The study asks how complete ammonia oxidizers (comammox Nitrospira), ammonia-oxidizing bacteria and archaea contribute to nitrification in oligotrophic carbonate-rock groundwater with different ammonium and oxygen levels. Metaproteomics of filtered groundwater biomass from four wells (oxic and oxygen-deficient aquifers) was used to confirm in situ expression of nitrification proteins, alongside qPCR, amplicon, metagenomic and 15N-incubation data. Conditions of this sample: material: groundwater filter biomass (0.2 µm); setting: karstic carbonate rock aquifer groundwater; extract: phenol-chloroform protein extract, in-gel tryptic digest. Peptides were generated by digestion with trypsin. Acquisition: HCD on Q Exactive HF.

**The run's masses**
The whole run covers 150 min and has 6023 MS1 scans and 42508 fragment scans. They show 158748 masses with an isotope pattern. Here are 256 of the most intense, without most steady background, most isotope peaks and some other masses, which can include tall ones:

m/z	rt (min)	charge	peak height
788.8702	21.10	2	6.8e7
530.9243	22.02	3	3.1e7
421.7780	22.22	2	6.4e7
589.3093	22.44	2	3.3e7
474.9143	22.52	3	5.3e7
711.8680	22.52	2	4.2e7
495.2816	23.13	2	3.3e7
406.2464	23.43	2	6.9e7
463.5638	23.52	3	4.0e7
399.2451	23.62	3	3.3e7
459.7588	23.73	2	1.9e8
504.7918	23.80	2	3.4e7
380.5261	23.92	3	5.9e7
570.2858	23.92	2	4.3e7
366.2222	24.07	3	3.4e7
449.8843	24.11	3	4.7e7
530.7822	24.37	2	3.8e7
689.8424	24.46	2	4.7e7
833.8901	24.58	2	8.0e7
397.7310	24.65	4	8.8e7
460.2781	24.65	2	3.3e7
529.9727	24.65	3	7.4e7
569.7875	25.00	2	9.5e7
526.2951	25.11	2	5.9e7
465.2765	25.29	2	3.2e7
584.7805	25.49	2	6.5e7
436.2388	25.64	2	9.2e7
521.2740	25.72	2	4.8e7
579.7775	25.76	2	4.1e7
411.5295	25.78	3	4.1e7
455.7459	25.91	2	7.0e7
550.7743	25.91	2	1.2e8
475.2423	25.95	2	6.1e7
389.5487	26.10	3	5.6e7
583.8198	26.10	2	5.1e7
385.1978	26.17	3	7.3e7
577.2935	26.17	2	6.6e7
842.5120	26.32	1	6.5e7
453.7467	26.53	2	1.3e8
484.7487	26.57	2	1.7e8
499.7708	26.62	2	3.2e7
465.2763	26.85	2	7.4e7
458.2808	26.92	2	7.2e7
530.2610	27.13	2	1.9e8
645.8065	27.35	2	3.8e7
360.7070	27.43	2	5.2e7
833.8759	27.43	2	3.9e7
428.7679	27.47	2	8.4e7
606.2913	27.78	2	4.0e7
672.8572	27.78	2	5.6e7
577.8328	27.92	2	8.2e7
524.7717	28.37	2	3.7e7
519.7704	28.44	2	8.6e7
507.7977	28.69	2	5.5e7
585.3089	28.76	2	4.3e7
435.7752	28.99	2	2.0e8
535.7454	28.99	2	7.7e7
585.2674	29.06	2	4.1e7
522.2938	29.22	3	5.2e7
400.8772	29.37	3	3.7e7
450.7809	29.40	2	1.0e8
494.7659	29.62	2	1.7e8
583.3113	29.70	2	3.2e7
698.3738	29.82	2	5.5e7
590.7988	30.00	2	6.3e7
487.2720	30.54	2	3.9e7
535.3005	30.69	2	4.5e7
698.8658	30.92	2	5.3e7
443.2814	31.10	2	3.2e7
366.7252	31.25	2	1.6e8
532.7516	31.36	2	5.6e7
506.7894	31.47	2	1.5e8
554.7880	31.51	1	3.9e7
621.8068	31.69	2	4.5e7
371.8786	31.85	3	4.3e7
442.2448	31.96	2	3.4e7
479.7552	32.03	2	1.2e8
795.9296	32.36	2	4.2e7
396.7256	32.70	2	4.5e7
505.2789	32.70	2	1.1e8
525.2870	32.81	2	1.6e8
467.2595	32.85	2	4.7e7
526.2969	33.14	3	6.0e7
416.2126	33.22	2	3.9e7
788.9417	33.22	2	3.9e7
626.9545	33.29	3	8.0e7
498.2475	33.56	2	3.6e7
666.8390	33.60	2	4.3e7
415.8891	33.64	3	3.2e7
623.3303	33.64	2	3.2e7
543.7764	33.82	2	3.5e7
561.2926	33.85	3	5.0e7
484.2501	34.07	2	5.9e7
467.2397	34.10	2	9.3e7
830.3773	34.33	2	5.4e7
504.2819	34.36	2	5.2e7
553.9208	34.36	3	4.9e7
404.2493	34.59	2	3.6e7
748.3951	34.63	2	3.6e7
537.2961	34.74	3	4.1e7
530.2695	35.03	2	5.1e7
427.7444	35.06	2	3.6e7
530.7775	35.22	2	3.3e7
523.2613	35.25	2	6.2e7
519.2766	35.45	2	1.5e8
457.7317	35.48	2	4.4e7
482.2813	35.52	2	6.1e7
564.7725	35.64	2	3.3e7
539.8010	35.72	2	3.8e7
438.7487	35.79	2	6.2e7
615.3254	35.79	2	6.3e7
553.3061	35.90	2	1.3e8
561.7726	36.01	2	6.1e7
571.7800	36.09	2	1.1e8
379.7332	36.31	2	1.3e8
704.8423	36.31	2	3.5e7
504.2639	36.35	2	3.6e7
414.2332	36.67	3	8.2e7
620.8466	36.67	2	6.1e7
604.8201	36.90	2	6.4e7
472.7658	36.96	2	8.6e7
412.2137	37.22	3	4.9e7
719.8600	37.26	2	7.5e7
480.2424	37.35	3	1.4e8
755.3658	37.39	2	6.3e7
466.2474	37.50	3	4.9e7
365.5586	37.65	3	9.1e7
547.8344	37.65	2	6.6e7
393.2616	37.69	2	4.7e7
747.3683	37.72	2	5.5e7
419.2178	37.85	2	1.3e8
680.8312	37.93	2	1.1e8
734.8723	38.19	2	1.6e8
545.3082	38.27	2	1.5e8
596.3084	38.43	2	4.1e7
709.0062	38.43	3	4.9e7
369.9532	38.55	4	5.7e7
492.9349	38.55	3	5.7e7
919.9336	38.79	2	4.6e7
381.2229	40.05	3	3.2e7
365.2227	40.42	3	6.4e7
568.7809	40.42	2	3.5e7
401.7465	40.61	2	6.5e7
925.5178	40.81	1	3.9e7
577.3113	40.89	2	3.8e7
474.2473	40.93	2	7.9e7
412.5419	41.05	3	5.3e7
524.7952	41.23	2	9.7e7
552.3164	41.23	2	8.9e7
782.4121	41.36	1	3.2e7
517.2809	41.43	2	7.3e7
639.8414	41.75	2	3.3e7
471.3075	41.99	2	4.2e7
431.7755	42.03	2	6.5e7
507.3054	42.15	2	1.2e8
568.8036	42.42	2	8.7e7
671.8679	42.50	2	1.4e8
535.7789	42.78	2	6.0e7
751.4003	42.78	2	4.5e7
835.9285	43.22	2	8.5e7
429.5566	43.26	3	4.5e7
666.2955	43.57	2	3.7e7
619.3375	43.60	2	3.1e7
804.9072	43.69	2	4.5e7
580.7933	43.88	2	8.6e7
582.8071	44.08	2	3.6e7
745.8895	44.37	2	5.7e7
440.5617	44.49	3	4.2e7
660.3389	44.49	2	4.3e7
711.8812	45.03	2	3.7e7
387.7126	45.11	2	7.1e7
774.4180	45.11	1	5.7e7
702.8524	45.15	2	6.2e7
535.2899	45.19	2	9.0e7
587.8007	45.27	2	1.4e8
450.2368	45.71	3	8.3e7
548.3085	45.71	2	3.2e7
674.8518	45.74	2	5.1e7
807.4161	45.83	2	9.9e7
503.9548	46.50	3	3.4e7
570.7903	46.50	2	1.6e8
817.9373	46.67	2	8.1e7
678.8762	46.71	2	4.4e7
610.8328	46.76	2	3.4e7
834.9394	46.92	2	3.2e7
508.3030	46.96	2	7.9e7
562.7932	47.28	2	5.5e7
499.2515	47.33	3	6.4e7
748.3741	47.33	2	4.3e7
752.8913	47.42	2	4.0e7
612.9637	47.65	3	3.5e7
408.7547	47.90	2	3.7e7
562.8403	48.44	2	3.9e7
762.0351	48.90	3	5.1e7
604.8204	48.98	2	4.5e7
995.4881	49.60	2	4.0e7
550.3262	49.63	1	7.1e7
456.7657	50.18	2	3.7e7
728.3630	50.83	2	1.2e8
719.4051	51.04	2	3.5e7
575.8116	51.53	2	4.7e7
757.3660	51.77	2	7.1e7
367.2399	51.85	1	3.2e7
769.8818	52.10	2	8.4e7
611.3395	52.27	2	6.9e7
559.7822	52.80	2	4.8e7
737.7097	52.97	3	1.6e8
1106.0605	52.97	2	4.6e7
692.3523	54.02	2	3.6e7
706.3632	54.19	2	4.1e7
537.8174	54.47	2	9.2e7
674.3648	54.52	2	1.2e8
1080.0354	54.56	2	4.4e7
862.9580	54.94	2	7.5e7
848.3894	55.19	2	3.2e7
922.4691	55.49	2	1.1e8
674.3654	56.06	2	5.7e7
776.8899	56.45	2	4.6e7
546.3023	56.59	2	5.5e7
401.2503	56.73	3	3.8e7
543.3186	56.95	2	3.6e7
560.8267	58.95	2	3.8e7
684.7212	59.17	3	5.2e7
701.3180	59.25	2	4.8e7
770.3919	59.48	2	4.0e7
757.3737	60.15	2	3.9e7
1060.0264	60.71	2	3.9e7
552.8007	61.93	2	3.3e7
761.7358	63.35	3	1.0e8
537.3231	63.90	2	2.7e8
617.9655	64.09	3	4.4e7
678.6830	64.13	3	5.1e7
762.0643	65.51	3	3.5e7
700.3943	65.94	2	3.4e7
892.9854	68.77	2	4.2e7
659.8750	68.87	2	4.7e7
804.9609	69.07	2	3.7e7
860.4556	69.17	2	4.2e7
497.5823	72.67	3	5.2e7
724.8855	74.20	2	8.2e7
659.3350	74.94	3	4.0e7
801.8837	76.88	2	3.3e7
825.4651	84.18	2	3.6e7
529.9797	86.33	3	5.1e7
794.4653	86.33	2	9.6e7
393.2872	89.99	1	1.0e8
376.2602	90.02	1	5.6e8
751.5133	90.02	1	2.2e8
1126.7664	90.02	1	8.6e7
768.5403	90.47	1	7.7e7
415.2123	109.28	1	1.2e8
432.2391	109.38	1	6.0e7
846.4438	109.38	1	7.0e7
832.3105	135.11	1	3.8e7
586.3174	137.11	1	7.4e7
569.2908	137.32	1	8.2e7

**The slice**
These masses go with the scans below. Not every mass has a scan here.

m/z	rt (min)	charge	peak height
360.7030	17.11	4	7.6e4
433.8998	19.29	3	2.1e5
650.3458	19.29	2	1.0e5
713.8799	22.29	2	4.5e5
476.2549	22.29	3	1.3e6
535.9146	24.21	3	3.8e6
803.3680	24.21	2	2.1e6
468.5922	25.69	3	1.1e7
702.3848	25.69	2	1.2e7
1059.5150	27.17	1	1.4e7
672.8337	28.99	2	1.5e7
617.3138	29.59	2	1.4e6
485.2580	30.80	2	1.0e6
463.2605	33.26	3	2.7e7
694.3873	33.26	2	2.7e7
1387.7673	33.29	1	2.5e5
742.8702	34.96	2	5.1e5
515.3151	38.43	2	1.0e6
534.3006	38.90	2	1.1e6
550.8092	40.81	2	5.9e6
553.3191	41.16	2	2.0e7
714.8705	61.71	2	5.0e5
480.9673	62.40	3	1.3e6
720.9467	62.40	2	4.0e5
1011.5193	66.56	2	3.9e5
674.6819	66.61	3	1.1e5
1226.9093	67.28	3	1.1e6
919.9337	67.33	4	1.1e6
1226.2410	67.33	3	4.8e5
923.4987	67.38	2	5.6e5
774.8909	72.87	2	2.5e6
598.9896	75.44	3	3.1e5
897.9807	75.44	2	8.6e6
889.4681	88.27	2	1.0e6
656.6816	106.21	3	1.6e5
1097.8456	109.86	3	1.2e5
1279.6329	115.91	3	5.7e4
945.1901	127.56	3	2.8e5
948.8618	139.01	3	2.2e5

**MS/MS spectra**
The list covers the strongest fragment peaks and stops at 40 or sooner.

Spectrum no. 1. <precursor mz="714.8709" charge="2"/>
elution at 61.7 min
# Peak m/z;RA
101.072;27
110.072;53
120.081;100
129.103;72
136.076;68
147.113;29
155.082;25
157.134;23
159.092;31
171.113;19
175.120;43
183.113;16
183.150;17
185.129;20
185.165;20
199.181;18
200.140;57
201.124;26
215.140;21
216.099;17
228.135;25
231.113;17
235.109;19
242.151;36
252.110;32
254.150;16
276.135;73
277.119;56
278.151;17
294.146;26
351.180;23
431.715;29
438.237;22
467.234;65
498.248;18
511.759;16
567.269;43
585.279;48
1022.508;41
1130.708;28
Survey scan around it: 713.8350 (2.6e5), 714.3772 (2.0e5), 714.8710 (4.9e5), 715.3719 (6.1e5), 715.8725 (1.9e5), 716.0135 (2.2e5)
Putative peptide: HNVFSPPTAALQF, very strong
Fragment assignments: 101.072 -> immonium Q; 110.072 -> immonium H; 120.081 -> immonium F; 157.134 -> internal-AL-CO; 185.129 -> internal-AL; 235.109 -> internal-FS; 242.151 -> internal-LQ; 252.110 -> b2; 276.135 -> y2-H2O; 277.119 -> y2-NH3; 294.146 -> y2; 351.180 -> b3; 431.715 -> b8-H2O++; 438.237 -> internal-PPTAA; 467.234 -> b9-H2O++; 498.248 -> b4; 511.759 -> b10++; 567.269 -> b5-H2O; 585.279 -> b5; 1022.508 -> b10

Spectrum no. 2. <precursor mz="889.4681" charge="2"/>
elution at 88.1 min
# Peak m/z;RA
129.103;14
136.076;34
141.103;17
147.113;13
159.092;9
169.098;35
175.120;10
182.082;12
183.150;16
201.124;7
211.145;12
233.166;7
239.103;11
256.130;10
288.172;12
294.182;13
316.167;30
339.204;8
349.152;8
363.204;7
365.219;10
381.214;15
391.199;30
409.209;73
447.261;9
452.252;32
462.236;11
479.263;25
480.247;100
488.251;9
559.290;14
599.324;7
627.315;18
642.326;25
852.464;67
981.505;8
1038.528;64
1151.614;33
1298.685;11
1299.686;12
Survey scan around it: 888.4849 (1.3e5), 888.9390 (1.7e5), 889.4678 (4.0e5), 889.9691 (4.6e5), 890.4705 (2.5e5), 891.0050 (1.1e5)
Putative peptide: [Gln->pyro-Glu]-QLSPAFLGEPIYNAFK, very strong
Fragment assignments: 129.103 -> y1-H2O; 136.076 -> immonium Y; 141.103 -> internal-PA-CO; 147.113 -> y1; 169.098 -> internal-PA; 183.150 -> internal-PI-CO; 201.124 -> internal-LS; 211.145 -> internal-PI; 256.130 -> internal-SPA; 294.182 -> y2; 316.167 -> internal-PAF; 349.152 -> internal-YNA; 365.219 -> y3; 381.214 -> a4; 391.199 -> b4-H2O; 409.209 -> b4; 452.252 -> a5; 462.236 -> b5-H2O; 479.263 -> y4; 480.247 -> b5; 488.251 -> internal-PIYN; 559.290 -> internal-PIYNA; 599.324 -> a6; 627.315 -> b6; 642.326 -> y5; 852.464 -> y7; 981.505 -> y8; 1038.528 -> y9; 1151.614 -> y10; 1298.685 -> y11; 1299.686 -> y11 iso1

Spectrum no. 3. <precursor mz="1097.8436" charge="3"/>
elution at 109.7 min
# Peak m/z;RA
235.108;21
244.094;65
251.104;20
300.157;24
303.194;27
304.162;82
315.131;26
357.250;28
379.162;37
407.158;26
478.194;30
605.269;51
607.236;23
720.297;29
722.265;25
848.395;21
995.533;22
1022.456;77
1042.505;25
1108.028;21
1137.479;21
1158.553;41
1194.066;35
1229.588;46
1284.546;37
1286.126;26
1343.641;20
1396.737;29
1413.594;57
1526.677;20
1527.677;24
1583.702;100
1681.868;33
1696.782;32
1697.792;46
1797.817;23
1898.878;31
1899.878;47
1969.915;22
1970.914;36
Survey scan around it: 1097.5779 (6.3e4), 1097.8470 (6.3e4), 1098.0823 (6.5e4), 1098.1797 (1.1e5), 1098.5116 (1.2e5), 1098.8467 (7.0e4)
Putative peptide: AGDYAEDLAATMLATTLGIEFDSSKDWDER, very strong
Fragment assignments: 235.108 -> internal-YA; 244.094 -> b3; 300.157 -> internal-DLA; 304.162 -> y2; 379.162 -> a4; 407.158 -> b4; 478.194 -> b5; 605.269 -> y4; 607.236 -> b6; 720.297 -> y5; 722.265 -> b7; 848.395 -> y6; 1022.456 -> y8; 1137.479 -> y9; 1284.546 -> y10; 1413.594 -> y11; 1526.677 -> y12; 1527.677 -> y12 iso1; 1583.702 -> y13; 1696.782 -> y14; 1697.792 -> y14 iso1; 1797.817 -> y15; 1898.878 -> y16; 1899.878 -> y16 iso1; 1969.915 -> y17; 1970.914 -> y17 iso1

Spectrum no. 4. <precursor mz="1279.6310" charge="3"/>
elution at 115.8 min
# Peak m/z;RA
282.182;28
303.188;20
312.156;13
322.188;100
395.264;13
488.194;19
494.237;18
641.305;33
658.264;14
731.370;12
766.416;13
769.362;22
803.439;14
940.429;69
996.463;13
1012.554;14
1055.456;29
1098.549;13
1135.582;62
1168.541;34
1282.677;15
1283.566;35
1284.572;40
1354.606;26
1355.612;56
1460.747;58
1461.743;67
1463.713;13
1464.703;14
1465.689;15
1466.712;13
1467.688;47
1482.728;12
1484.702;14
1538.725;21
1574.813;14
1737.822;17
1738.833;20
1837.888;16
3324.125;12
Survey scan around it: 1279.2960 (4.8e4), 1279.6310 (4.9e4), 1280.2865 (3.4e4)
Putative peptide: no reliable match

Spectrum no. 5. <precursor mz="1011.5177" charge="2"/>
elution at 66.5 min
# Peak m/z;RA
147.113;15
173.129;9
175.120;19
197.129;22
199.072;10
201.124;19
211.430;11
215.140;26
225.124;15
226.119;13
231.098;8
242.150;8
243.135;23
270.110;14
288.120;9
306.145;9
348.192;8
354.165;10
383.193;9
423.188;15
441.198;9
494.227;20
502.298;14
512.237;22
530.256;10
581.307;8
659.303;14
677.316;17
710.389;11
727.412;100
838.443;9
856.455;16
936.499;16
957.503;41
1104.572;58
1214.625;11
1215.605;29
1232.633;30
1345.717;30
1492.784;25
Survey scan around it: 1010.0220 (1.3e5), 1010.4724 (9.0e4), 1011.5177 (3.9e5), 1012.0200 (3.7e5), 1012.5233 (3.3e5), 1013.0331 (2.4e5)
Putative peptide: EIESAFLQFTEPQGNALK, very strong
Fragment assignments: 147.113 -> y1; 215.140 -> a2; 225.124 -> b2-H2O; 226.119 -> internal-PQ; 231.098 -> internal-TE; 242.150 -> internal-LQ; 243.135 -> b2; 270.110 -> internal-ESA-H2O; 288.120 -> internal-ESA; 306.145 -> internal-SAF; 354.165 -> b3-H2O; 441.198 -> b4-H2O; 502.298 -> y5; 512.237 -> b5-H2O; 581.307 -> internal-PQGNAL; 659.303 -> b6-H2O; 677.316 -> b6; 710.389 -> y7-NH3; 727.412 -> y7; 838.443 -> y8-H2O; 856.455 -> y8; 957.503 -> y9; 1104.572 -> y10; 1214.625 -> y11-H2O; 1215.605 -> y11-NH3; 1232.633 -> y11; 1345.717 -> y12; 1492.784 -> y13

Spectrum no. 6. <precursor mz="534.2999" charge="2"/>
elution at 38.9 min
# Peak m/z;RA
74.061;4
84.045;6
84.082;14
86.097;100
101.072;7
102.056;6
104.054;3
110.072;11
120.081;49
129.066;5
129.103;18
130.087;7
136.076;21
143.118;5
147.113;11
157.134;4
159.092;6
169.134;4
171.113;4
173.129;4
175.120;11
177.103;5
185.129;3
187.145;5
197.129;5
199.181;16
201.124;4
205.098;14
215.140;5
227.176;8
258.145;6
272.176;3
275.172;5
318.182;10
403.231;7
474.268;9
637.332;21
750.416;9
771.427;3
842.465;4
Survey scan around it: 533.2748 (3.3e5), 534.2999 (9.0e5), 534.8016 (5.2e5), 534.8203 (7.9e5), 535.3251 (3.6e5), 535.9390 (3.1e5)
Putative peptide: FGIIYAGAQK, very strong
Fragment assignments: 84.045 -> immonium Q-NH3; 84.082 -> immonium K-NH3; 86.097 -> immonium L/I; 101.072 -> immonium Q; 120.081 -> immonium F; 129.066 -> internal-AG; 129.103 -> y1-H2O; 130.087 -> y1-NH3; 136.076 -> immonium Y; 143.118 -> internal-GI-CO; 147.113 -> y1; 171.113 -> internal-GI; 177.103 -> a2; 199.181 -> internal-II-CO; 205.098 -> b2; 227.176 -> internal-II; 258.145 -> y2-NH3; 275.172 -> y2; 318.182 -> b3; 403.231 -> y4; 474.268 -> y5; 637.332 -> y6; 750.416 -> y7

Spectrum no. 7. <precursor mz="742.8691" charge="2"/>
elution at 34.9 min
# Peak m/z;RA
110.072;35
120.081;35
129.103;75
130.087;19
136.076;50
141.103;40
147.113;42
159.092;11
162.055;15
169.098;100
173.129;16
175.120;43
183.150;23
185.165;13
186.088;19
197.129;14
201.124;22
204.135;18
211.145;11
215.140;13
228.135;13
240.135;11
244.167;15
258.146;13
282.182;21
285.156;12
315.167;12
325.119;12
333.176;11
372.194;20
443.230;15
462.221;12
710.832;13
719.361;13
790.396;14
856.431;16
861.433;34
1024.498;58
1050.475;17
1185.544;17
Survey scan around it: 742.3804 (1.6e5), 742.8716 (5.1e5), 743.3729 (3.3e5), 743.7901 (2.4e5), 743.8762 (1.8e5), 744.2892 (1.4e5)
Putative peptide: SPIYYAAGSIEEGK, strong; alternatively SIPYYAAGSIEEGK, very weak
Fragment assignments for the leading candidate: 129.103 -> y1-H2O; 130.087 -> y1-NH3; 136.076 -> immonium Y; 147.113 -> y1; 204.135 -> y2; 240.135 -> internal-GSI-H2O; 258.146 -> internal-GSI; 315.167 -> y3-H2O; 333.176 -> y3; 443.230 -> b4-H2O; 462.221 -> y4; 719.361 -> y7; 790.396 -> y8; 861.433 -> y9; 1024.498 -> y10

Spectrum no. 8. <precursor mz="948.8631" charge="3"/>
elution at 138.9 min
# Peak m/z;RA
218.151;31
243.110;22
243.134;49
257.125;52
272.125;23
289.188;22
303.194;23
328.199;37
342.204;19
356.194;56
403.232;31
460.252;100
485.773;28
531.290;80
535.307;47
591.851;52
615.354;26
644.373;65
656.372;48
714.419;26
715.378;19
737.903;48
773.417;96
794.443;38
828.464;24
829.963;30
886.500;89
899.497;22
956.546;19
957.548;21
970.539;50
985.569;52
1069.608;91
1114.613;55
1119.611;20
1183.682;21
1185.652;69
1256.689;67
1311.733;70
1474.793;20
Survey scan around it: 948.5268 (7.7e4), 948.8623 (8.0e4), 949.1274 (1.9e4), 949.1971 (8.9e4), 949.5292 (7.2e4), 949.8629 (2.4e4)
Putative peptide: QE[Methyl]GILAGISSGAATHAALLVAARPENKGK, very weak
Fragment assignments: 272.125 -> b2; 485.773 -> y9++; 535.307 -> y10++; 591.851 -> y11++; 828.464 -> y7; 829.963 -> y16-NH3++; 899.497 -> y8; 1069.608 -> y10

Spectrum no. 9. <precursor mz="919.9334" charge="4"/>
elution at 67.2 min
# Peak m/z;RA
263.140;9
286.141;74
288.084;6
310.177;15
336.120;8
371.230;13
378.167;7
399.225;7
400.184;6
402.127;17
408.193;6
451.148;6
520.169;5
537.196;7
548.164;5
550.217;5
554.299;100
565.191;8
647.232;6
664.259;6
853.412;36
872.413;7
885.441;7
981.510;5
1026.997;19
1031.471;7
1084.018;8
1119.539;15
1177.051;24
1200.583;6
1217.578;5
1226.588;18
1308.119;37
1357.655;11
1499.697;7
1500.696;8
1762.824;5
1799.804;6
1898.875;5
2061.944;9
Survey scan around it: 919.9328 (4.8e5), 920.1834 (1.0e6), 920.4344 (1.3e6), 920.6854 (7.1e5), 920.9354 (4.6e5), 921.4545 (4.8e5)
Putative peptide: DLGINDGDYVYVDANPADRPYEGWKPSDPFYK, strong
Fragment assignments: 263.140 -> internal-YV; 286.141 -> b3; 288.084 -> internal-DGD; 310.177 -> y2; 336.120 -> internal-GDY; 371.230 -> a4; 378.167 -> internal-DYV; 399.225 -> b4; 400.184 -> internal-GIND; 402.127 -> internal-NDGD; 408.193 -> internal-PFY; 451.148 -> internal-DGDY; 554.299 -> y4; 853.412 -> y7; 872.413 -> y22+++; 885.441 -> y14++; 981.510 -> y8; 1026.997 -> y17++; 1084.018 -> y18++; 1119.539 -> y19++; 1177.051 -> y20++; 1217.578 -> y21-H2O++; 1226.588 -> y21++; 1308.119 -> y22++; 1357.655 -> y23++; 1499.697 -> y12-NH3; 1500.696 -> y12-NH3 iso1

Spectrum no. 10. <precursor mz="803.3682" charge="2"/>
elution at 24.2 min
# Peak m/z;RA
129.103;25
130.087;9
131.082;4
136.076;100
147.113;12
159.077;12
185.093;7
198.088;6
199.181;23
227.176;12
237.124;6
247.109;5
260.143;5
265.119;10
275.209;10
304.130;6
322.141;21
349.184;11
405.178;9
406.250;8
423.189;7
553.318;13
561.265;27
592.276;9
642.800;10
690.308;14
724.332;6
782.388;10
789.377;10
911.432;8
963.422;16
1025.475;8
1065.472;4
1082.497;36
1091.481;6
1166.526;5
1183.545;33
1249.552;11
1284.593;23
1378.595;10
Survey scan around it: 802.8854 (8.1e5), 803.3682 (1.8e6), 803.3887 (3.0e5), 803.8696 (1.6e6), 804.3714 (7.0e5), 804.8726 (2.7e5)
Putative peptide: TGYTTGNENDFMKK, very strong
Fragment assignments: 129.103 -> y1-H2O; 130.087 -> y1-NH3; 131.082 -> a2; 136.076 -> immonium Y; 147.113 -> y1; 159.077 -> b2; 237.124 -> internal-YT-CO; 247.109 -> internal-YT-H2O; 260.143 -> internal-MK; 265.119 -> internal-YT; 275.209 -> y2; 304.130 -> b3-H2O; 322.141 -> b3; 405.178 -> b4-H2O; 406.250 -> y3; 423.189 -> b4; 553.318 -> y4; 592.276 -> y10++; 642.800 -> y11++; 724.332 -> y12++; 782.388 -> y6; 911.432 -> y7; 1025.475 -> y8; 1065.472 -> y9-NH3; 1082.497 -> y9; 1166.526 -> y10-NH3; 1183.545 -> y10; 1284.593 -> y11

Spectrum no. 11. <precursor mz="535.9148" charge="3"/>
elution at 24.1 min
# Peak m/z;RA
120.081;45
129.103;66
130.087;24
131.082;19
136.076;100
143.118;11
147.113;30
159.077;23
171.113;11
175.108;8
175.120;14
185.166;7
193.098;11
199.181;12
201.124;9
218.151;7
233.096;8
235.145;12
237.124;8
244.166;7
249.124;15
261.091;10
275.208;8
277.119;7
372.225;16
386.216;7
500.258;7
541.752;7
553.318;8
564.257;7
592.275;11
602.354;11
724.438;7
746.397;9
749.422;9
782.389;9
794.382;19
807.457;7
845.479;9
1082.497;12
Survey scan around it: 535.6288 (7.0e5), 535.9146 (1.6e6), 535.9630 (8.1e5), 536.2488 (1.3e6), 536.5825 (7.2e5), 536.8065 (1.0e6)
Same neutral mass as scan 10, in a different charge state and at about the same time. Shared peaks include that scan's b2, y1, y2, y4, y6, y9 and y10++.
Putative peptide: TGYTTGNENDFMKK, very strong
Fragment assignments: 120.081 -> immonium F; 129.103 -> y1-H2O; 130.087 -> y1-NH3; 131.082 -> a2; 136.076 -> immonium Y; 147.113 -> y1; 159.077 -> b2; 275.208 -> y2; 541.752 -> y9++; 553.318 -> y4; 592.275 -> y10++; 782.389 -> y6; 1082.497 -> y9

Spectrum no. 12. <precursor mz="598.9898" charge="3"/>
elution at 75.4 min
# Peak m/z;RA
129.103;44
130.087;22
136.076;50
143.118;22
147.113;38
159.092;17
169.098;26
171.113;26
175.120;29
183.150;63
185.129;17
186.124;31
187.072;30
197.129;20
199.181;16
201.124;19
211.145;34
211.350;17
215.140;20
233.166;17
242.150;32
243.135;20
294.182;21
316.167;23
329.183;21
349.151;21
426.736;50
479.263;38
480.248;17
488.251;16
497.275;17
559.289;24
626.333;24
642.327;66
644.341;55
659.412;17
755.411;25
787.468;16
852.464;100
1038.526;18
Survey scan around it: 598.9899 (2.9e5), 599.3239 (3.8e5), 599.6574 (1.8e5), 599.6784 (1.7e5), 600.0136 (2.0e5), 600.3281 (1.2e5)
Compared with scan 2, the neutral mass is about 17.03 Da heavier. The peaks in common include scan 2's y1, y2, y4, y5, y7 and y9. Moved by the same mass: that scan's b5 to 497.275, b6 to 644.341.
Putative peptide: QLSPAFLGEPIYNAFK, very strong
Fragment assignments: 129.103 -> y1-H2O; 130.087 -> y1-NH3; 136.076 -> immonium Y; 143.118 -> internal-LG-CO; 147.113 -> y1; 169.098 -> internal-PA; 171.113 -> internal-LG; 183.150 -> internal-PI-CO; 187.072 -> internal-GE; 201.124 -> internal-LS; 211.145 -> internal-PI; 242.150 -> b2; 294.182 -> y2; 316.167 -> internal-PAF; 329.183 -> b3; 349.151 -> internal-YNA; 426.736 -> y7++; 479.263 -> y4; 480.248 -> b5-NH3; 488.251 -> internal-PIYN; 497.275 -> b5; 559.289 -> internal-PIYNA; 626.333 -> b6-H2O; 642.327 -> y5; 644.341 -> b6; 755.411 -> y6; 852.464 -> y7; 1038.526 -> y9

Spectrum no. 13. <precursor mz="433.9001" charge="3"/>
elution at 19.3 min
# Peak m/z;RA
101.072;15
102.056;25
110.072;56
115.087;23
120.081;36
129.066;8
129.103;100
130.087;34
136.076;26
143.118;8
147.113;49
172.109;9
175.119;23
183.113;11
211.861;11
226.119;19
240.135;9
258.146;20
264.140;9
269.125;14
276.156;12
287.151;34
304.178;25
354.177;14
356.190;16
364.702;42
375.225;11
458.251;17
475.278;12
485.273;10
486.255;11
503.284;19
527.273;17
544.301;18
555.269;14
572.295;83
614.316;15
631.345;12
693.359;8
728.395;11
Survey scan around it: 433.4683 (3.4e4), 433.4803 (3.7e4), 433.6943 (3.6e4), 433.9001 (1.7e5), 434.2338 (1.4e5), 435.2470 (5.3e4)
Putative peptide: FRPGNPQQVEK, very strong
Fragment assignments: 101.072 -> immonium Q; 102.056 -> immonium E; 120.081 -> immonium F; 129.103 -> y1-H2O; 130.087 -> y1-NH3; 147.113 -> y1; 226.119 -> internal-PQ; 258.146 -> y2-H2O; 269.125 -> internal-PGN; 276.156 -> y2; 287.151 -> b2-NH3; 304.178 -> b2; 354.177 -> internal-PQQ; 356.190 -> y6-NH3++; 364.702 -> y6++; 375.225 -> y3; 458.251 -> b4; 485.273 -> y4-H2O; 486.255 -> y4-NH3; 503.284 -> y4; 544.301 -> a5; 555.269 -> b5-NH3; 572.295 -> b5; 614.316 -> y5-NH3; 631.345 -> y5; 728.395 -> y6

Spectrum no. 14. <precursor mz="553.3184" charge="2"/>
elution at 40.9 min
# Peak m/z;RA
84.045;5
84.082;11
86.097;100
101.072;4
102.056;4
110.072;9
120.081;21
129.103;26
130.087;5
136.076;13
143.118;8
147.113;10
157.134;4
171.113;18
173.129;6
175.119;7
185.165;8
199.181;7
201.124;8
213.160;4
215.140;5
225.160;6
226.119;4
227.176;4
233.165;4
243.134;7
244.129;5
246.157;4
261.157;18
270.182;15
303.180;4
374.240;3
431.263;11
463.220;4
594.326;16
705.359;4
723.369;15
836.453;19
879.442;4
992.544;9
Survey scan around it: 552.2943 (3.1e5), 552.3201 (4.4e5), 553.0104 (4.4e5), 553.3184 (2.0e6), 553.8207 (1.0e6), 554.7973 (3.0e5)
Putative peptide: LGVLEYGINK, very strong
Fragment assignments: 84.045 -> immonium E-H2O; 84.082 -> immonium K-NH3; 86.097 -> immonium L/I; 102.056 -> immonium E; 129.103 -> y1-H2O; 130.087 -> y1-NH3; 136.076 -> immonium Y; 143.118 -> a2; 147.113 -> y1; 171.113 -> b2; 185.165 -> internal-VL-CO; 213.160 -> internal-VL; 215.140 -> internal-LE-CO; 243.134 -> internal-LE; 244.129 -> y2-NH3; 261.157 -> y2; 270.182 -> b3; 374.240 -> y3; 431.263 -> y4; 463.220 -> internal-LEYG; 594.326 -> y5; 705.359 -> y6-H2O; 723.369 -> y6; 836.453 -> y7; 992.544 -> y9

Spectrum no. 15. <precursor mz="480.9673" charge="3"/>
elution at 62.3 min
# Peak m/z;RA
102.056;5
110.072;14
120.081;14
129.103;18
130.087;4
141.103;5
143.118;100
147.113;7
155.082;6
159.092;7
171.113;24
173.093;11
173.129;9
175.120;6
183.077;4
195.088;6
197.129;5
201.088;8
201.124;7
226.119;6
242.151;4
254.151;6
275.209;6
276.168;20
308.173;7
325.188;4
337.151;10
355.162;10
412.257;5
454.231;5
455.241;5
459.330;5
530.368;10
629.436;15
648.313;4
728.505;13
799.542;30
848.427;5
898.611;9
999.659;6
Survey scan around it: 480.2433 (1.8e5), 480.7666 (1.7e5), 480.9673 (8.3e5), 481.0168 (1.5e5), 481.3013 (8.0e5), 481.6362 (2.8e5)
Putative peptide: GIEAATVAVVAALKK, very strong
Fragment assignments: 102.056 -> immonium E; 129.103 -> y1-H2O; 130.087 -> y1-NH3; 143.118 -> a2; 147.113 -> y1; 155.082 -> internal-AT-H2O; 171.113 -> b2; 173.093 -> internal-AT; 173.129 -> internal-TV-CO; 183.077 -> internal-EA-H2O; 201.088 -> internal-EA; 201.124 -> internal-TV; 242.151 -> internal-VAA; 275.209 -> y2; 459.330 -> y4; 530.368 -> y5; 629.436 -> y6; 728.505 -> y7; 799.542 -> y8; 898.611 -> y9; 999.659 -> y10

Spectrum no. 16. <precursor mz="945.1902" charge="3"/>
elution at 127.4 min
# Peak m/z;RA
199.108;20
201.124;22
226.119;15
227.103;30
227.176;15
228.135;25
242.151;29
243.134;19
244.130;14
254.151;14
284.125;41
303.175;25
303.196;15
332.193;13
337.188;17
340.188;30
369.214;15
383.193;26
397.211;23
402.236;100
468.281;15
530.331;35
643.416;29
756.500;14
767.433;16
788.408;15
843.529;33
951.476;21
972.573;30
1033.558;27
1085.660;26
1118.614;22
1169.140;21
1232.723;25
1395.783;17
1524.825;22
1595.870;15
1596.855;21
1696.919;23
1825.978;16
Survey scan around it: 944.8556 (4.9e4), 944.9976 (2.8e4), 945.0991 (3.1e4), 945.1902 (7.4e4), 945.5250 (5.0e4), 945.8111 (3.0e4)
Putative peptide: VGPELTGIGAIQTAEYFIESILKPSAK selected as M+1, very strong
Fragment assignments: 199.108 -> internal-PE-CO; 201.124 -> y2-NH3; 227.103 -> internal-PE; 227.176 -> internal-IL; 228.135 -> internal-GIG; 242.151 -> internal-IQ; 243.134 -> internal-EL; 254.151 -> b3; 284.125 -> internal-GPE; 340.188 -> internal-PEL; 383.193 -> b4; 397.211 -> internal-GPEL; 402.236 -> y4; 530.331 -> y5; 643.416 -> y6; 756.500 -> y7; 767.433 -> b8; 843.529 -> y8; 972.573 -> y9; 1033.558 -> y19++; 1085.660 -> y10; 1118.614 -> y21++; 1169.140 -> y22++; 1232.723 -> y11; 1395.783 -> y12; 1524.825 -> y13; 1595.870 -> y14; 1696.919 -> y15

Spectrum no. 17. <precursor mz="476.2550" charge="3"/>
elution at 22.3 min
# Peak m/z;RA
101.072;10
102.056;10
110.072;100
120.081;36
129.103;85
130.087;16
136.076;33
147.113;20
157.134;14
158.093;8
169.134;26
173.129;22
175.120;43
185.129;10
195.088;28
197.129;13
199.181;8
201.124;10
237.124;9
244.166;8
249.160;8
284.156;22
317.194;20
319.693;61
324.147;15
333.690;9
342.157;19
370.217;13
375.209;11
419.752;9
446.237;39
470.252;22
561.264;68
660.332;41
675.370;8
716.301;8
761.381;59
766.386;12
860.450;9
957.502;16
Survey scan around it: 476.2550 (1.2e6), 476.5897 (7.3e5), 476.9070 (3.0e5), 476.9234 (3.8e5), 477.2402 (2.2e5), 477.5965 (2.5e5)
Putative peptide: HGFKPVTVDEAAR, very strong
Fragment assignments: 102.056 -> immonium E; 110.072 -> immonium H; 120.081 -> immonium F; 158.093 -> y1-NH3; 169.134 -> internal-PV-CO; 173.129 -> internal-VT-CO; 175.120 -> y1; 195.088 -> b2; 197.129 -> internal-PV; 201.124 -> internal-VT; 284.156 -> b5++; 317.194 -> y3; 324.147 -> b3-H2O; 333.690 -> b6++; 342.157 -> b3; 375.209 -> b7-H2O++; 446.237 -> y4; 470.252 -> b4; 561.264 -> y5; 660.332 -> y6; 761.381 -> y7; 860.450 -> y8; 957.502 -> y9

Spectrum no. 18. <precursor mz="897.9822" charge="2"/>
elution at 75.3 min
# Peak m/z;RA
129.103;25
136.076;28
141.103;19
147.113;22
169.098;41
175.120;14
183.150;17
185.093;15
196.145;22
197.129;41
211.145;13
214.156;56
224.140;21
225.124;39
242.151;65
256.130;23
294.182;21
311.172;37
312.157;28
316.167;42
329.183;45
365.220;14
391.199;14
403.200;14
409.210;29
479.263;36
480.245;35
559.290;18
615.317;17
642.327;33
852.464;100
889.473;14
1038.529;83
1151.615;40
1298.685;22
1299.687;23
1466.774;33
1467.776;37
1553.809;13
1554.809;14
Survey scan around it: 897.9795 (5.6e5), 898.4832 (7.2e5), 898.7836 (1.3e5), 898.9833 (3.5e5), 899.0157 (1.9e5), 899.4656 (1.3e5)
Same neutral mass as scan 12, at another charge and at about the same time. Recurring here: scan 12's b2, b3, y1, y2, y4, y5, y7 and y9.
Putative peptide: QLSPAFLGEPIYNAFK, very strong
Fragment assignments: 129.103 -> y1-H2O; 136.076 -> immonium Y; 141.103 -> internal-PA-CO; 147.113 -> y1; 169.098 -> internal-PA; 183.150 -> internal-PI-CO; 185.093 -> internal-SP; 211.145 -> internal-PI; 214.156 -> a2; 224.140 -> b2-H2O; 225.124 -> b2-NH3; 242.151 -> b2; 256.130 -> internal-SPA; 294.182 -> y2; 311.172 -> b3-H2O; 312.157 -> b3-NH3; 316.167 -> internal-PAF; 329.183 -> b3; 365.220 -> y3; 391.199 -> internal-IYN; 403.200 -> internal-SPAF; 409.210 -> b4-NH3; 479.263 -> y4; 480.245 -> b5-NH3; 559.290 -> internal-PIYNA; 615.317 -> internal-PAFLGE; 642.327 -> y5; 852.464 -> y7; 889.473 -> p-NH3++; 1038.529 -> y9; 1151.615 -> y10; 1298.685 -> y11; 1299.687 -> y11 iso1; 1466.774 -> y13; 1467.776 -> y13 iso1; 1553.809 -> y14; 1554.809 -> y14 iso1

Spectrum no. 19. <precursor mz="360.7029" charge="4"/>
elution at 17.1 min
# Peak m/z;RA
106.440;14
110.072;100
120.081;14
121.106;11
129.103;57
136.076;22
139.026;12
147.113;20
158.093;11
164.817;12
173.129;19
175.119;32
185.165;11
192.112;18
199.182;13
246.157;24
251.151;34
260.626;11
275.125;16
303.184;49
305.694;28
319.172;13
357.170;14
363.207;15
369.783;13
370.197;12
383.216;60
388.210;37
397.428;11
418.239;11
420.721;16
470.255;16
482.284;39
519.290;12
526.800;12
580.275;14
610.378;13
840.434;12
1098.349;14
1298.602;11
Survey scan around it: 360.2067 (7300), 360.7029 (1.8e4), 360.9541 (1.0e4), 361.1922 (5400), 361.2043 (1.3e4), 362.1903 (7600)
Putative peptide: LHHLVDDKVHAR, moderate
Fragment assignments: 110.072 -> immonium H; 158.093 -> y1-NH3; 175.119 -> y1; 192.112 -> y3++; 246.157 -> y2; 251.151 -> b2; 275.125 -> internal-HH; 305.694 -> y5++; 363.207 -> y6++; 370.197 -> b3-H2O; 383.216 -> y3; 388.210 -> b3; 420.721 -> y7++; 470.255 -> y8++; 482.284 -> y4; 526.800 -> y9++; 610.378 -> y5; 840.434 -> y7

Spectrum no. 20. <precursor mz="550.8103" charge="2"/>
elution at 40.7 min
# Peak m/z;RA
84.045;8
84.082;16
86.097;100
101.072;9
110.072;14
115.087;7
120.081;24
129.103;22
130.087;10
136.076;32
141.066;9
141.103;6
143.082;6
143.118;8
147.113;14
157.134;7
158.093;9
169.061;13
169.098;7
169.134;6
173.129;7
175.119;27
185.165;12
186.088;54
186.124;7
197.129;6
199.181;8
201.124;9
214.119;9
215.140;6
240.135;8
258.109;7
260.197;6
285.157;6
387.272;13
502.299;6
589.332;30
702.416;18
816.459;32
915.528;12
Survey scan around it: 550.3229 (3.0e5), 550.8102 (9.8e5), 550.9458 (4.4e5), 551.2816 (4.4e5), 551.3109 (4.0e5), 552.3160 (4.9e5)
Putative peptide: ANVNISDIVR, moderate
Fragment assignments: 86.097 -> immonium L/I; 158.093 -> a2; 169.061 -> b2-NH3; 173.129 -> internal-IS-CO; 175.119 -> y1; 186.088 -> b2; 186.124 -> internal-NV-CO; 201.124 -> internal-IS; 214.119 -> internal-NV; 285.157 -> b3; 387.272 -> y3; 502.299 -> y4; 589.332 -> y5; 702.416 -> y6; 816.459 -> y7; 915.528 -> y8

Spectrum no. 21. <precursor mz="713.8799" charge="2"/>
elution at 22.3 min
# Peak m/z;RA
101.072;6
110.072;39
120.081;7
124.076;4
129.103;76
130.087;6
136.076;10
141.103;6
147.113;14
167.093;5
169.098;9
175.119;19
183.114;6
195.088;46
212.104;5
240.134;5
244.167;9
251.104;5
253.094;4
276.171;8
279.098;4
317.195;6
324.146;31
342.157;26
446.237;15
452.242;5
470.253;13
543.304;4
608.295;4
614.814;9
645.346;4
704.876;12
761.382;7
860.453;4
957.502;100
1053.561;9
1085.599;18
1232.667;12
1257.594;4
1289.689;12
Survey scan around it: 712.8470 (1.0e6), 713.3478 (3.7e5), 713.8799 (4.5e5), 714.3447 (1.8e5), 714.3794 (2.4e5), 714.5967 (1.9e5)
Same neutral mass as scan 17, in a different charge state and at about the same time. Recurring here: that scan's b3, b4, y1, y3, y4, y7, y8 and y9.
Putative peptide: HGFKPVTVDEAAR, very strong
Fragment assignments: 110.072 -> immonium H; 120.081 -> immonium F; 167.093 -> a2; 175.119 -> y1; 195.088 -> b2; 276.171 -> internal-FK; 317.195 -> y3; 324.146 -> b3-H2O; 342.157 -> b3; 446.237 -> y4; 452.242 -> b4-H2O; 470.253 -> b4; 543.304 -> y10++; 645.346 -> y12++; 704.876 -> p-H2O++; 761.382 -> y7; 860.453 -> y8; 957.502 -> y9; 1085.599 -> y10; 1232.667 -> y11; 1289.689 -> y12

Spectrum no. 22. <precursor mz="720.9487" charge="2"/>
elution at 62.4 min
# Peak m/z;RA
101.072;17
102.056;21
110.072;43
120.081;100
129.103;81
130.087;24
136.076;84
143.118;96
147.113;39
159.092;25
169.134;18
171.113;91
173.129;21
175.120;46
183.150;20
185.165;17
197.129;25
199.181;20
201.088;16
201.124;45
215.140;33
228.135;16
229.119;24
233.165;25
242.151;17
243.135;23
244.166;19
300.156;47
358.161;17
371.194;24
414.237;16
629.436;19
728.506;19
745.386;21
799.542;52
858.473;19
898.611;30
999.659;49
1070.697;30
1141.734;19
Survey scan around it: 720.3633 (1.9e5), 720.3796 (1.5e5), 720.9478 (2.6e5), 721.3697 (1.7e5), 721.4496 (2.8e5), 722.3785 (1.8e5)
The same neutral mass as scan 15, in a different charge state and at about the same time. Recurring here: that scan's b2, y1, y6, y7, y8, y9 and y10.
Putative peptide: GIEAATVAVVAALKK, very strong
Fragment assignments: 102.056 -> immonium E; 129.103 -> y1-H2O; 130.087 -> y1-NH3; 143.118 -> a2; 147.113 -> y1; 171.113 -> b2; 242.151 -> internal-VAA; 300.156 -> b3; 371.194 -> b4; 629.436 -> y6; 728.506 -> y7; 799.542 -> y8; 898.611 -> y9; 999.659 -> y10; 1070.697 -> y11; 1141.734 -> y12

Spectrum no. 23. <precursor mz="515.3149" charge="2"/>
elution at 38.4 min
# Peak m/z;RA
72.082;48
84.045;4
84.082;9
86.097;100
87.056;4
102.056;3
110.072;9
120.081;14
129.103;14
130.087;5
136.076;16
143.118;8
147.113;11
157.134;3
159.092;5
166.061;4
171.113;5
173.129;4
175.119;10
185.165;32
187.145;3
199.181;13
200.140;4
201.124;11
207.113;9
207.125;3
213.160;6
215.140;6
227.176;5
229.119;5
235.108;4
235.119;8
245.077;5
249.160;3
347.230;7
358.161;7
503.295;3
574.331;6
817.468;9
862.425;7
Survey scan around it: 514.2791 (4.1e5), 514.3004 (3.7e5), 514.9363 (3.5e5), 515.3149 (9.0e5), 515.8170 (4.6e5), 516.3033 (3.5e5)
Putative peptide: no peptide assigned

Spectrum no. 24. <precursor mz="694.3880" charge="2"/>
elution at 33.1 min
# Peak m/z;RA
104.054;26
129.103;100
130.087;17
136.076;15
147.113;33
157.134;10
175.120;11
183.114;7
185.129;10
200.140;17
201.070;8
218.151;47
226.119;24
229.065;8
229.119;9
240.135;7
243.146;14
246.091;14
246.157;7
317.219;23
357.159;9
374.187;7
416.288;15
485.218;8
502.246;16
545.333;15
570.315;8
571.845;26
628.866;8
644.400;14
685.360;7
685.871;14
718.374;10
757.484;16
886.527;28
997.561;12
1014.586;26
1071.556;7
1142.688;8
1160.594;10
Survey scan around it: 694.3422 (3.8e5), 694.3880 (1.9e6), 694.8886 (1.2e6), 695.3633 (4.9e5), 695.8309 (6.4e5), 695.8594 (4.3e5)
Putative peptide: MNKQELVEVVAK, very strong
Fragment assignments: 104.054 -> immonium M; 129.103 -> y1-H2O; 130.087 -> y1-NH3; 147.113 -> y1; 200.140 -> y2-H2O; 218.151 -> y2; 229.065 -> b2-NH3; 229.119 -> internal-VE; 243.146 -> internal-NK; 246.091 -> b2; 317.219 -> y3; 357.159 -> b3-NH3; 374.187 -> b3; 416.288 -> y4; 485.218 -> b4-NH3; 502.246 -> b4; 545.333 -> y5; 571.845 -> y10++; 628.866 -> y11++; 644.400 -> y6; 685.871 -> p-NH3++; 757.484 -> y7; 886.527 -> y8; 997.561 -> y9-NH3; 1014.586 -> y9; 1071.556 -> b9; 1142.688 -> y10

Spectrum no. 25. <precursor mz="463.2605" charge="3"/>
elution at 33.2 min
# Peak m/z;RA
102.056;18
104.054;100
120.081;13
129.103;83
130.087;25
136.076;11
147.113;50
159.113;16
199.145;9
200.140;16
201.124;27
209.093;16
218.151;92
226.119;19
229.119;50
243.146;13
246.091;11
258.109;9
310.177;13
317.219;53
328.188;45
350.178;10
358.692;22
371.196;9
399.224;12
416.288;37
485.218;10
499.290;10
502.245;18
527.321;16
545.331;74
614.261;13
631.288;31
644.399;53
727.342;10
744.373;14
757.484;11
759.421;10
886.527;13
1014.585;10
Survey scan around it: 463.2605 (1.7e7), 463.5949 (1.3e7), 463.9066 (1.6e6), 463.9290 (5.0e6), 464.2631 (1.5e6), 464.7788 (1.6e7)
The same neutral mass as scan 24, in a different charge state and at about the same time. Shared peaks include that scan's y2, y3, y4, y5, y6, y7, y8 and y9.
Putative peptide: MNKQELVEVVAK, very strong
Fragment assignments: 102.056 -> immonium E; 104.054 -> immonium M; 129.103 -> y1-H2O; 130.087 -> y1-NH3; 147.113 -> y1; 159.113 -> y3++; 199.145 -> internal-VV; 200.140 -> y2-H2O; 201.124 -> y2-NH3; 218.151 -> y2; 229.119 -> internal-VE; 243.146 -> internal-NK; 246.091 -> b2; 258.109 -> internal-QE; 310.177 -> internal-VEV-H2O; 317.219 -> y3; 328.188 -> internal-VEV; 371.196 -> internal-QEL; 399.224 -> internal-EVVA; 416.288 -> y4; 485.218 -> b4-NH3; 499.290 -> internal-KQEL; 502.245 -> b4; 527.321 -> y5-H2O; 545.331 -> y5; 614.261 -> b5-NH3; 631.288 -> b5; 644.399 -> y6; 727.342 -> b6-NH3; 744.373 -> b6; 757.484 -> y7; 886.527 -> y8; 1014.585 -> y9

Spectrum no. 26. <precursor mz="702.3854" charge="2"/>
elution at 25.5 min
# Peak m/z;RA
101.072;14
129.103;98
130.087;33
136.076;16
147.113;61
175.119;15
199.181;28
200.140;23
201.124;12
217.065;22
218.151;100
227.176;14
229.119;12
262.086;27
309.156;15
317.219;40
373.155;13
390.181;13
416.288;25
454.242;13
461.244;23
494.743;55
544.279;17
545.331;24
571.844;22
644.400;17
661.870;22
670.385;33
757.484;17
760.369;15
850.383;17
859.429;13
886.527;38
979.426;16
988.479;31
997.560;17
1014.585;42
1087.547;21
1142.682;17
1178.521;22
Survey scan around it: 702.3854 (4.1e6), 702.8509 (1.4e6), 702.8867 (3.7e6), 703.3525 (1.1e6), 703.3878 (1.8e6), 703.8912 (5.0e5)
Compared with scan 24, this peptide measures about 15.99 Da heavier. Recurring here: that scan's y4, y5, y6, y7, y8, y9, y10 and y10++. Shifted by that mass: that scan's b2 to 262.086, b3 to 390.181, b9 to 1087.547.
Putative peptide: M[Oxidation]NKQELVEVVAK, very strong
Fragment assignments: 101.072 -> immonium Q; 129.103 -> y1-H2O; 130.087 -> y1-NH3; 147.113 -> y1; 200.140 -> y2-H2O; 201.124 -> y2-NH3; 218.151 -> y2; 229.119 -> internal-VE; 262.086 -> b2; 317.219 -> y3; 373.155 -> b3-NH3; 390.181 -> b3; 416.288 -> y4; 454.242 -> b4-CH4SO; 494.743 -> b8++; 544.279 -> b9++; 545.331 -> y5; 571.844 -> y10++; 644.400 -> y6; 670.385 -> p-CH4SO++; 757.484 -> y7; 760.369 -> b6; 859.429 -> b7; 886.527 -> y8; 988.479 -> b8; 997.560 -> y9-NH3; 1014.585 -> y9; 1087.547 -> b9; 1142.682 -> y10

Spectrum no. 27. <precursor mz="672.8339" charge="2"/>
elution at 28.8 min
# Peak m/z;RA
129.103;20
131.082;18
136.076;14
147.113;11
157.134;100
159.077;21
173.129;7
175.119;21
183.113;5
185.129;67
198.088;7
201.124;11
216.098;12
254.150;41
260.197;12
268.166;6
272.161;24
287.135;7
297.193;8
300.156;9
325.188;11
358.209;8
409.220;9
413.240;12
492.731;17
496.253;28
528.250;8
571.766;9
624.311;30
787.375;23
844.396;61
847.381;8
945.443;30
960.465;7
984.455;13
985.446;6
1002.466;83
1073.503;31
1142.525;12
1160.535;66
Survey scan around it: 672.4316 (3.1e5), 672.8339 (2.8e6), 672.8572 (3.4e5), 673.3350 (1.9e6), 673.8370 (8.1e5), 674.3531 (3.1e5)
Putative peptide: ALSAGTGYQSSFR, very strong
Fragment assignments: 131.082 -> internal-SA-CO; 136.076 -> immonium Y; 157.134 -> a2; 159.077 -> internal-SA; 173.129 -> internal-LS-CO; 175.119 -> y1; 183.113 -> internal-LS-H2O; 185.129 -> b2; 198.088 -> internal-QS-H2O; 201.124 -> internal-LS; 216.098 -> internal-QS; 254.150 -> b3-H2O; 272.161 -> b3; 287.135 -> internal-AGTG; 325.188 -> b4-H2O; 409.220 -> y3; 492.731 -> y9-H2O++; 496.253 -> y4; 528.250 -> y10-H2O++; 571.766 -> y11-H2O++; 624.311 -> y5; 787.375 -> y6; 844.396 -> y7; 945.443 -> y8; 984.455 -> y9-H2O; 985.446 -> y9-NH3; 1002.466 -> y9; 1073.503 -> y10; 1142.525 -> y11-H2O; 1160.535 -> y11

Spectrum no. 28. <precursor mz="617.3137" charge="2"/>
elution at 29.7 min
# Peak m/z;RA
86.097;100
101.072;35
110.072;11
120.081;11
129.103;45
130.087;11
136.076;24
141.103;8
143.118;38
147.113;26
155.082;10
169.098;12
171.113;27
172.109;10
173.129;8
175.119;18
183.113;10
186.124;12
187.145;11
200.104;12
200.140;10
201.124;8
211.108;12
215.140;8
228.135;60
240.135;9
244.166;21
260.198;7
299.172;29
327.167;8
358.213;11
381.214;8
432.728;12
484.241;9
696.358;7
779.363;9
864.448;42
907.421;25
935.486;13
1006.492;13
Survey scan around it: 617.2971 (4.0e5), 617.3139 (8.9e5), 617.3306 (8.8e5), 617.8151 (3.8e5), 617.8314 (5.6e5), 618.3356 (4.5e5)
Putative peptide: INVGAATEAEMK, strong
Fragment assignments: 86.097 -> immonium L/I; 129.103 -> y1-H2O; 130.087 -> y1-NH3; 147.113 -> y1; 200.104 -> internal-GAA; 200.140 -> a2; 211.108 -> b2-NH3; 228.135 -> b2; 299.172 -> internal-VGAA; 779.363 -> y7; 907.421 -> y9; 1006.492 -> y10

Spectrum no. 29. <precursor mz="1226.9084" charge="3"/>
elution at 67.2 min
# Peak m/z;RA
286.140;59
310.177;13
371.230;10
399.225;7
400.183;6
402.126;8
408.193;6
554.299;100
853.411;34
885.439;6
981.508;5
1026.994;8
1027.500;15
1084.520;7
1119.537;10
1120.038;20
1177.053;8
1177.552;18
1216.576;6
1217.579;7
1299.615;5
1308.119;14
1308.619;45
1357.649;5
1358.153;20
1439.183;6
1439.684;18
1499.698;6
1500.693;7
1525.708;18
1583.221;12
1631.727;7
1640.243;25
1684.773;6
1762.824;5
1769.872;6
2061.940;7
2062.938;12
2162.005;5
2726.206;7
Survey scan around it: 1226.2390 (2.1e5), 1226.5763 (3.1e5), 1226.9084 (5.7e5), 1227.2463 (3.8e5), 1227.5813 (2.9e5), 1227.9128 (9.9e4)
Putative peptide: DLGINDGDYVYVDAN[Deamidated]PADRPYEGWKPSDPFYK selected as M+1, strong
Fragment assignments: 286.140 -> b3; 310.177 -> y2; 371.230 -> a4; 399.225 -> b4; 400.183 -> internal-GIND; 402.126 -> internal-NDGD; 408.193 -> internal-PFY; 554.299 -> y4; 853.411 -> y7; 885.439 -> y14++; 981.508 -> y8; 1026.994 -> y17++; 1027.500 -> y17++ iso1; 1084.520 -> y18++; 1120.038 -> y19++; 1177.552 -> y20++; 1299.615 -> y22-H2O++; 1308.619 -> y22++; 1358.153 -> y23++; 1439.684 -> y24++; 1499.698 -> y12-NH3; 1500.693 -> y12-NH3 iso1; 1525.708 -> y26++; 1583.221 -> y27++; 1631.727 -> y28-NH3++; 1640.243 -> y28++; 1684.773 -> b30++; 1769.872 -> y14; 2162.005 -> b20

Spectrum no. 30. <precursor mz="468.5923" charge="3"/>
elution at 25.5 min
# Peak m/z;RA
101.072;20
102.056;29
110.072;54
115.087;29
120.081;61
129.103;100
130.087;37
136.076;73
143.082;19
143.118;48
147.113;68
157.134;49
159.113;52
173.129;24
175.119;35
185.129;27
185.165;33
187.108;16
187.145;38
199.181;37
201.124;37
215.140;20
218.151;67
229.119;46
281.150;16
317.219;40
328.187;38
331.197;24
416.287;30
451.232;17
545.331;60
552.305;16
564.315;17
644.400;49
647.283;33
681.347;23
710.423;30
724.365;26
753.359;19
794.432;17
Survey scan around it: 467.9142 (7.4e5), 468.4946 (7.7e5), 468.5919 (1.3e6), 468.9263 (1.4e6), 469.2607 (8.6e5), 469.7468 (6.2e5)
Same neutral mass as scan 26, in a different charge state and at about the same time. Recurring here: scan 26's y1, y2, y3, y4, y5 and y6.
Putative peptide: M[Oxidation]NKQELVEVVAK, very strong
Fragment assignments: 101.072 -> immonium Q; 102.056 -> immonium E; 129.103 -> y1-H2O; 130.087 -> y1-NH3; 147.113 -> y1; 159.113 -> y3++; 201.124 -> y2-NH3; 218.151 -> y2; 317.219 -> y3; 328.187 -> internal-VEV; 416.287 -> y4; 545.331 -> y5; 644.400 -> y6; 647.283 -> b5

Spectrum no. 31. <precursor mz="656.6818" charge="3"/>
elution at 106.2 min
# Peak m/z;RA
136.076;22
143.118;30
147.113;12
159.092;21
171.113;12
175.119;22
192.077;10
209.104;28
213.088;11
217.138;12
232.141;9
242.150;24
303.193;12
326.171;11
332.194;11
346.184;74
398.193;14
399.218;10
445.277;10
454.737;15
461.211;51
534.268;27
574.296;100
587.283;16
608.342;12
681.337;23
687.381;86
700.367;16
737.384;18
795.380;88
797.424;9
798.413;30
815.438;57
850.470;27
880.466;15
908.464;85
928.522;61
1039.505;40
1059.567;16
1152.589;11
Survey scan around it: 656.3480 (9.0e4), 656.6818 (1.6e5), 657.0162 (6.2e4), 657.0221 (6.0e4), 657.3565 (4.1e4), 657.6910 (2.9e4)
Putative peptide: AHPDIFNIMLQILDNGR selected as M+1, very strong
Fragment assignments: 175.119 -> y1; 209.104 -> b2; 213.088 -> internal-PD; 232.141 -> y2; 242.150 -> internal-LQ; 326.171 -> internal-PDI; 346.184 -> y3; 398.193 -> b7++; 399.218 -> y7-H2O++; 454.737 -> b8++; 461.211 -> y4; 534.268 -> b5; 574.296 -> y5; 587.283 -> internal-PDIFN; 681.337 -> b6; 687.381 -> y6; 700.367 -> internal-PDIFNI; 795.380 -> b7; 797.424 -> y7-H2O; 798.413 -> y7-NH3; 815.438 -> y7; 880.466 -> a8; 908.464 -> b8; 928.522 -> y8; 1039.505 -> b9; 1059.567 -> y9; 1152.589 -> b10

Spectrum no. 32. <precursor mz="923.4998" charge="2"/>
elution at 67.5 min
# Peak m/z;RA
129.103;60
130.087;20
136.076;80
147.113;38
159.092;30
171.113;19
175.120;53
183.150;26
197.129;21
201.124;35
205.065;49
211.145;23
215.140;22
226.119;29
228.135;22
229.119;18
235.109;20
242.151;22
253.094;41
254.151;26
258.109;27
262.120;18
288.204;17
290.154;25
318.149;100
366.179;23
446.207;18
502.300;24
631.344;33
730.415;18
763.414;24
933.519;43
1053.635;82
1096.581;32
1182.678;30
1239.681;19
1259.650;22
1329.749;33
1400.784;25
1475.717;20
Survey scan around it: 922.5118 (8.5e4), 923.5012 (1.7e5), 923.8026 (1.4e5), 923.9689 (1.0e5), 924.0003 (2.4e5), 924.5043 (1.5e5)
Putative peptide: M[Oxidation]GIQAFEPILVEGNAIK, very strong
Fragment assignments: 129.103 -> y1-H2O; 130.087 -> y1-NH3; 147.113 -> y1; 205.065 -> b2; 254.151 -> b3-CH4SO; 290.154 -> a3; 318.149 -> b3; 446.207 -> b4; 502.300 -> y5; 631.344 -> y6; 730.415 -> y7; 1053.635 -> y10; 1182.678 -> y11; 1329.749 -> y12; 1400.784 -> y13

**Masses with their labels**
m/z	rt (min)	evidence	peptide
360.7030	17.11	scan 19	LHHLVDDKVHAR (uncertain)
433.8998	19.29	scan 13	FRPGNPQQVEK
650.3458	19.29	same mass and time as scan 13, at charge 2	FRPGNPQQVEK
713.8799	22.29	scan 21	HGFKPVTVDEAAR
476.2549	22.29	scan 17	HGFKPVTVDEAAR
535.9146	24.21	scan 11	TGYTTGNENDFMKK
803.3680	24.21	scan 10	TGYTTGNENDFMKK
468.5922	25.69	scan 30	M[Oxidation]NKQELVEVVAK
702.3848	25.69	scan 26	M[Oxidation]NKQELVEVVAK
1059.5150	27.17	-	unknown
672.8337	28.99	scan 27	ALSAGTGYQSSFR
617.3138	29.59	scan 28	INVGAATEAEMK
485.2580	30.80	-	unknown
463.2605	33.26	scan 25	MNKQELVEVVAK
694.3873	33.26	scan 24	MNKQELVEVVAK
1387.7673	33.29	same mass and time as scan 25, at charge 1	MNKQELVEVVAK
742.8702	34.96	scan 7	SPIYYAAGSIEEGK
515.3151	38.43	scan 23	unknown
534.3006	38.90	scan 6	FGIIYAGAQK
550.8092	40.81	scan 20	ANVNISDIVR (uncertain)
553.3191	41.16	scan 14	LGVLEYGINK
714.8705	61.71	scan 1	HNVFSPPTAALQF
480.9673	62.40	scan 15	GIEAATVAVVAALKK
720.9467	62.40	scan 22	GIEAATVAVVAALKK
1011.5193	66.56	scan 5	EIESAFLQFTEPQGNALK
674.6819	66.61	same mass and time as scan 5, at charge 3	EIESAFLQFTEPQGNALK
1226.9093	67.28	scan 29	DLGINDGDYVYVDAN[Deamidated]PADRPYEGWKPSDPFYK selected as M+1
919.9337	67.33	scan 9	DLGINDGDYVYVDANPADRPYEGWKPSDPFYK
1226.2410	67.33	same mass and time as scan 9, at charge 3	DLGINDGDYVYVDANPADRPYEGWKPSDPFYK
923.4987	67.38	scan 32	M[Oxidation]GIQAFEPILVEGNAIK
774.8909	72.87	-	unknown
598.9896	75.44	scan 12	QLSPAFLGEPIYNAFK
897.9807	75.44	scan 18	QLSPAFLGEPIYNAFK
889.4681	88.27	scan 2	[Gln->pyro-Glu]-QLSPAFLGEPIYNAFK
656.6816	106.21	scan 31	AHPDIFNIMLQILDNGR selected as M+1
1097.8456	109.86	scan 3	AGDYAEDLAATMLATTLGIEFDSSKDWDER
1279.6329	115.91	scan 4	unknown
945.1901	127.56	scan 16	VGPELTGIGAIQTAEYFIESILKPSAK selected as M+1
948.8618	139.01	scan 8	QE[Methyl]GILAGISSGAATHAALLVAARPENKGK (only a guess)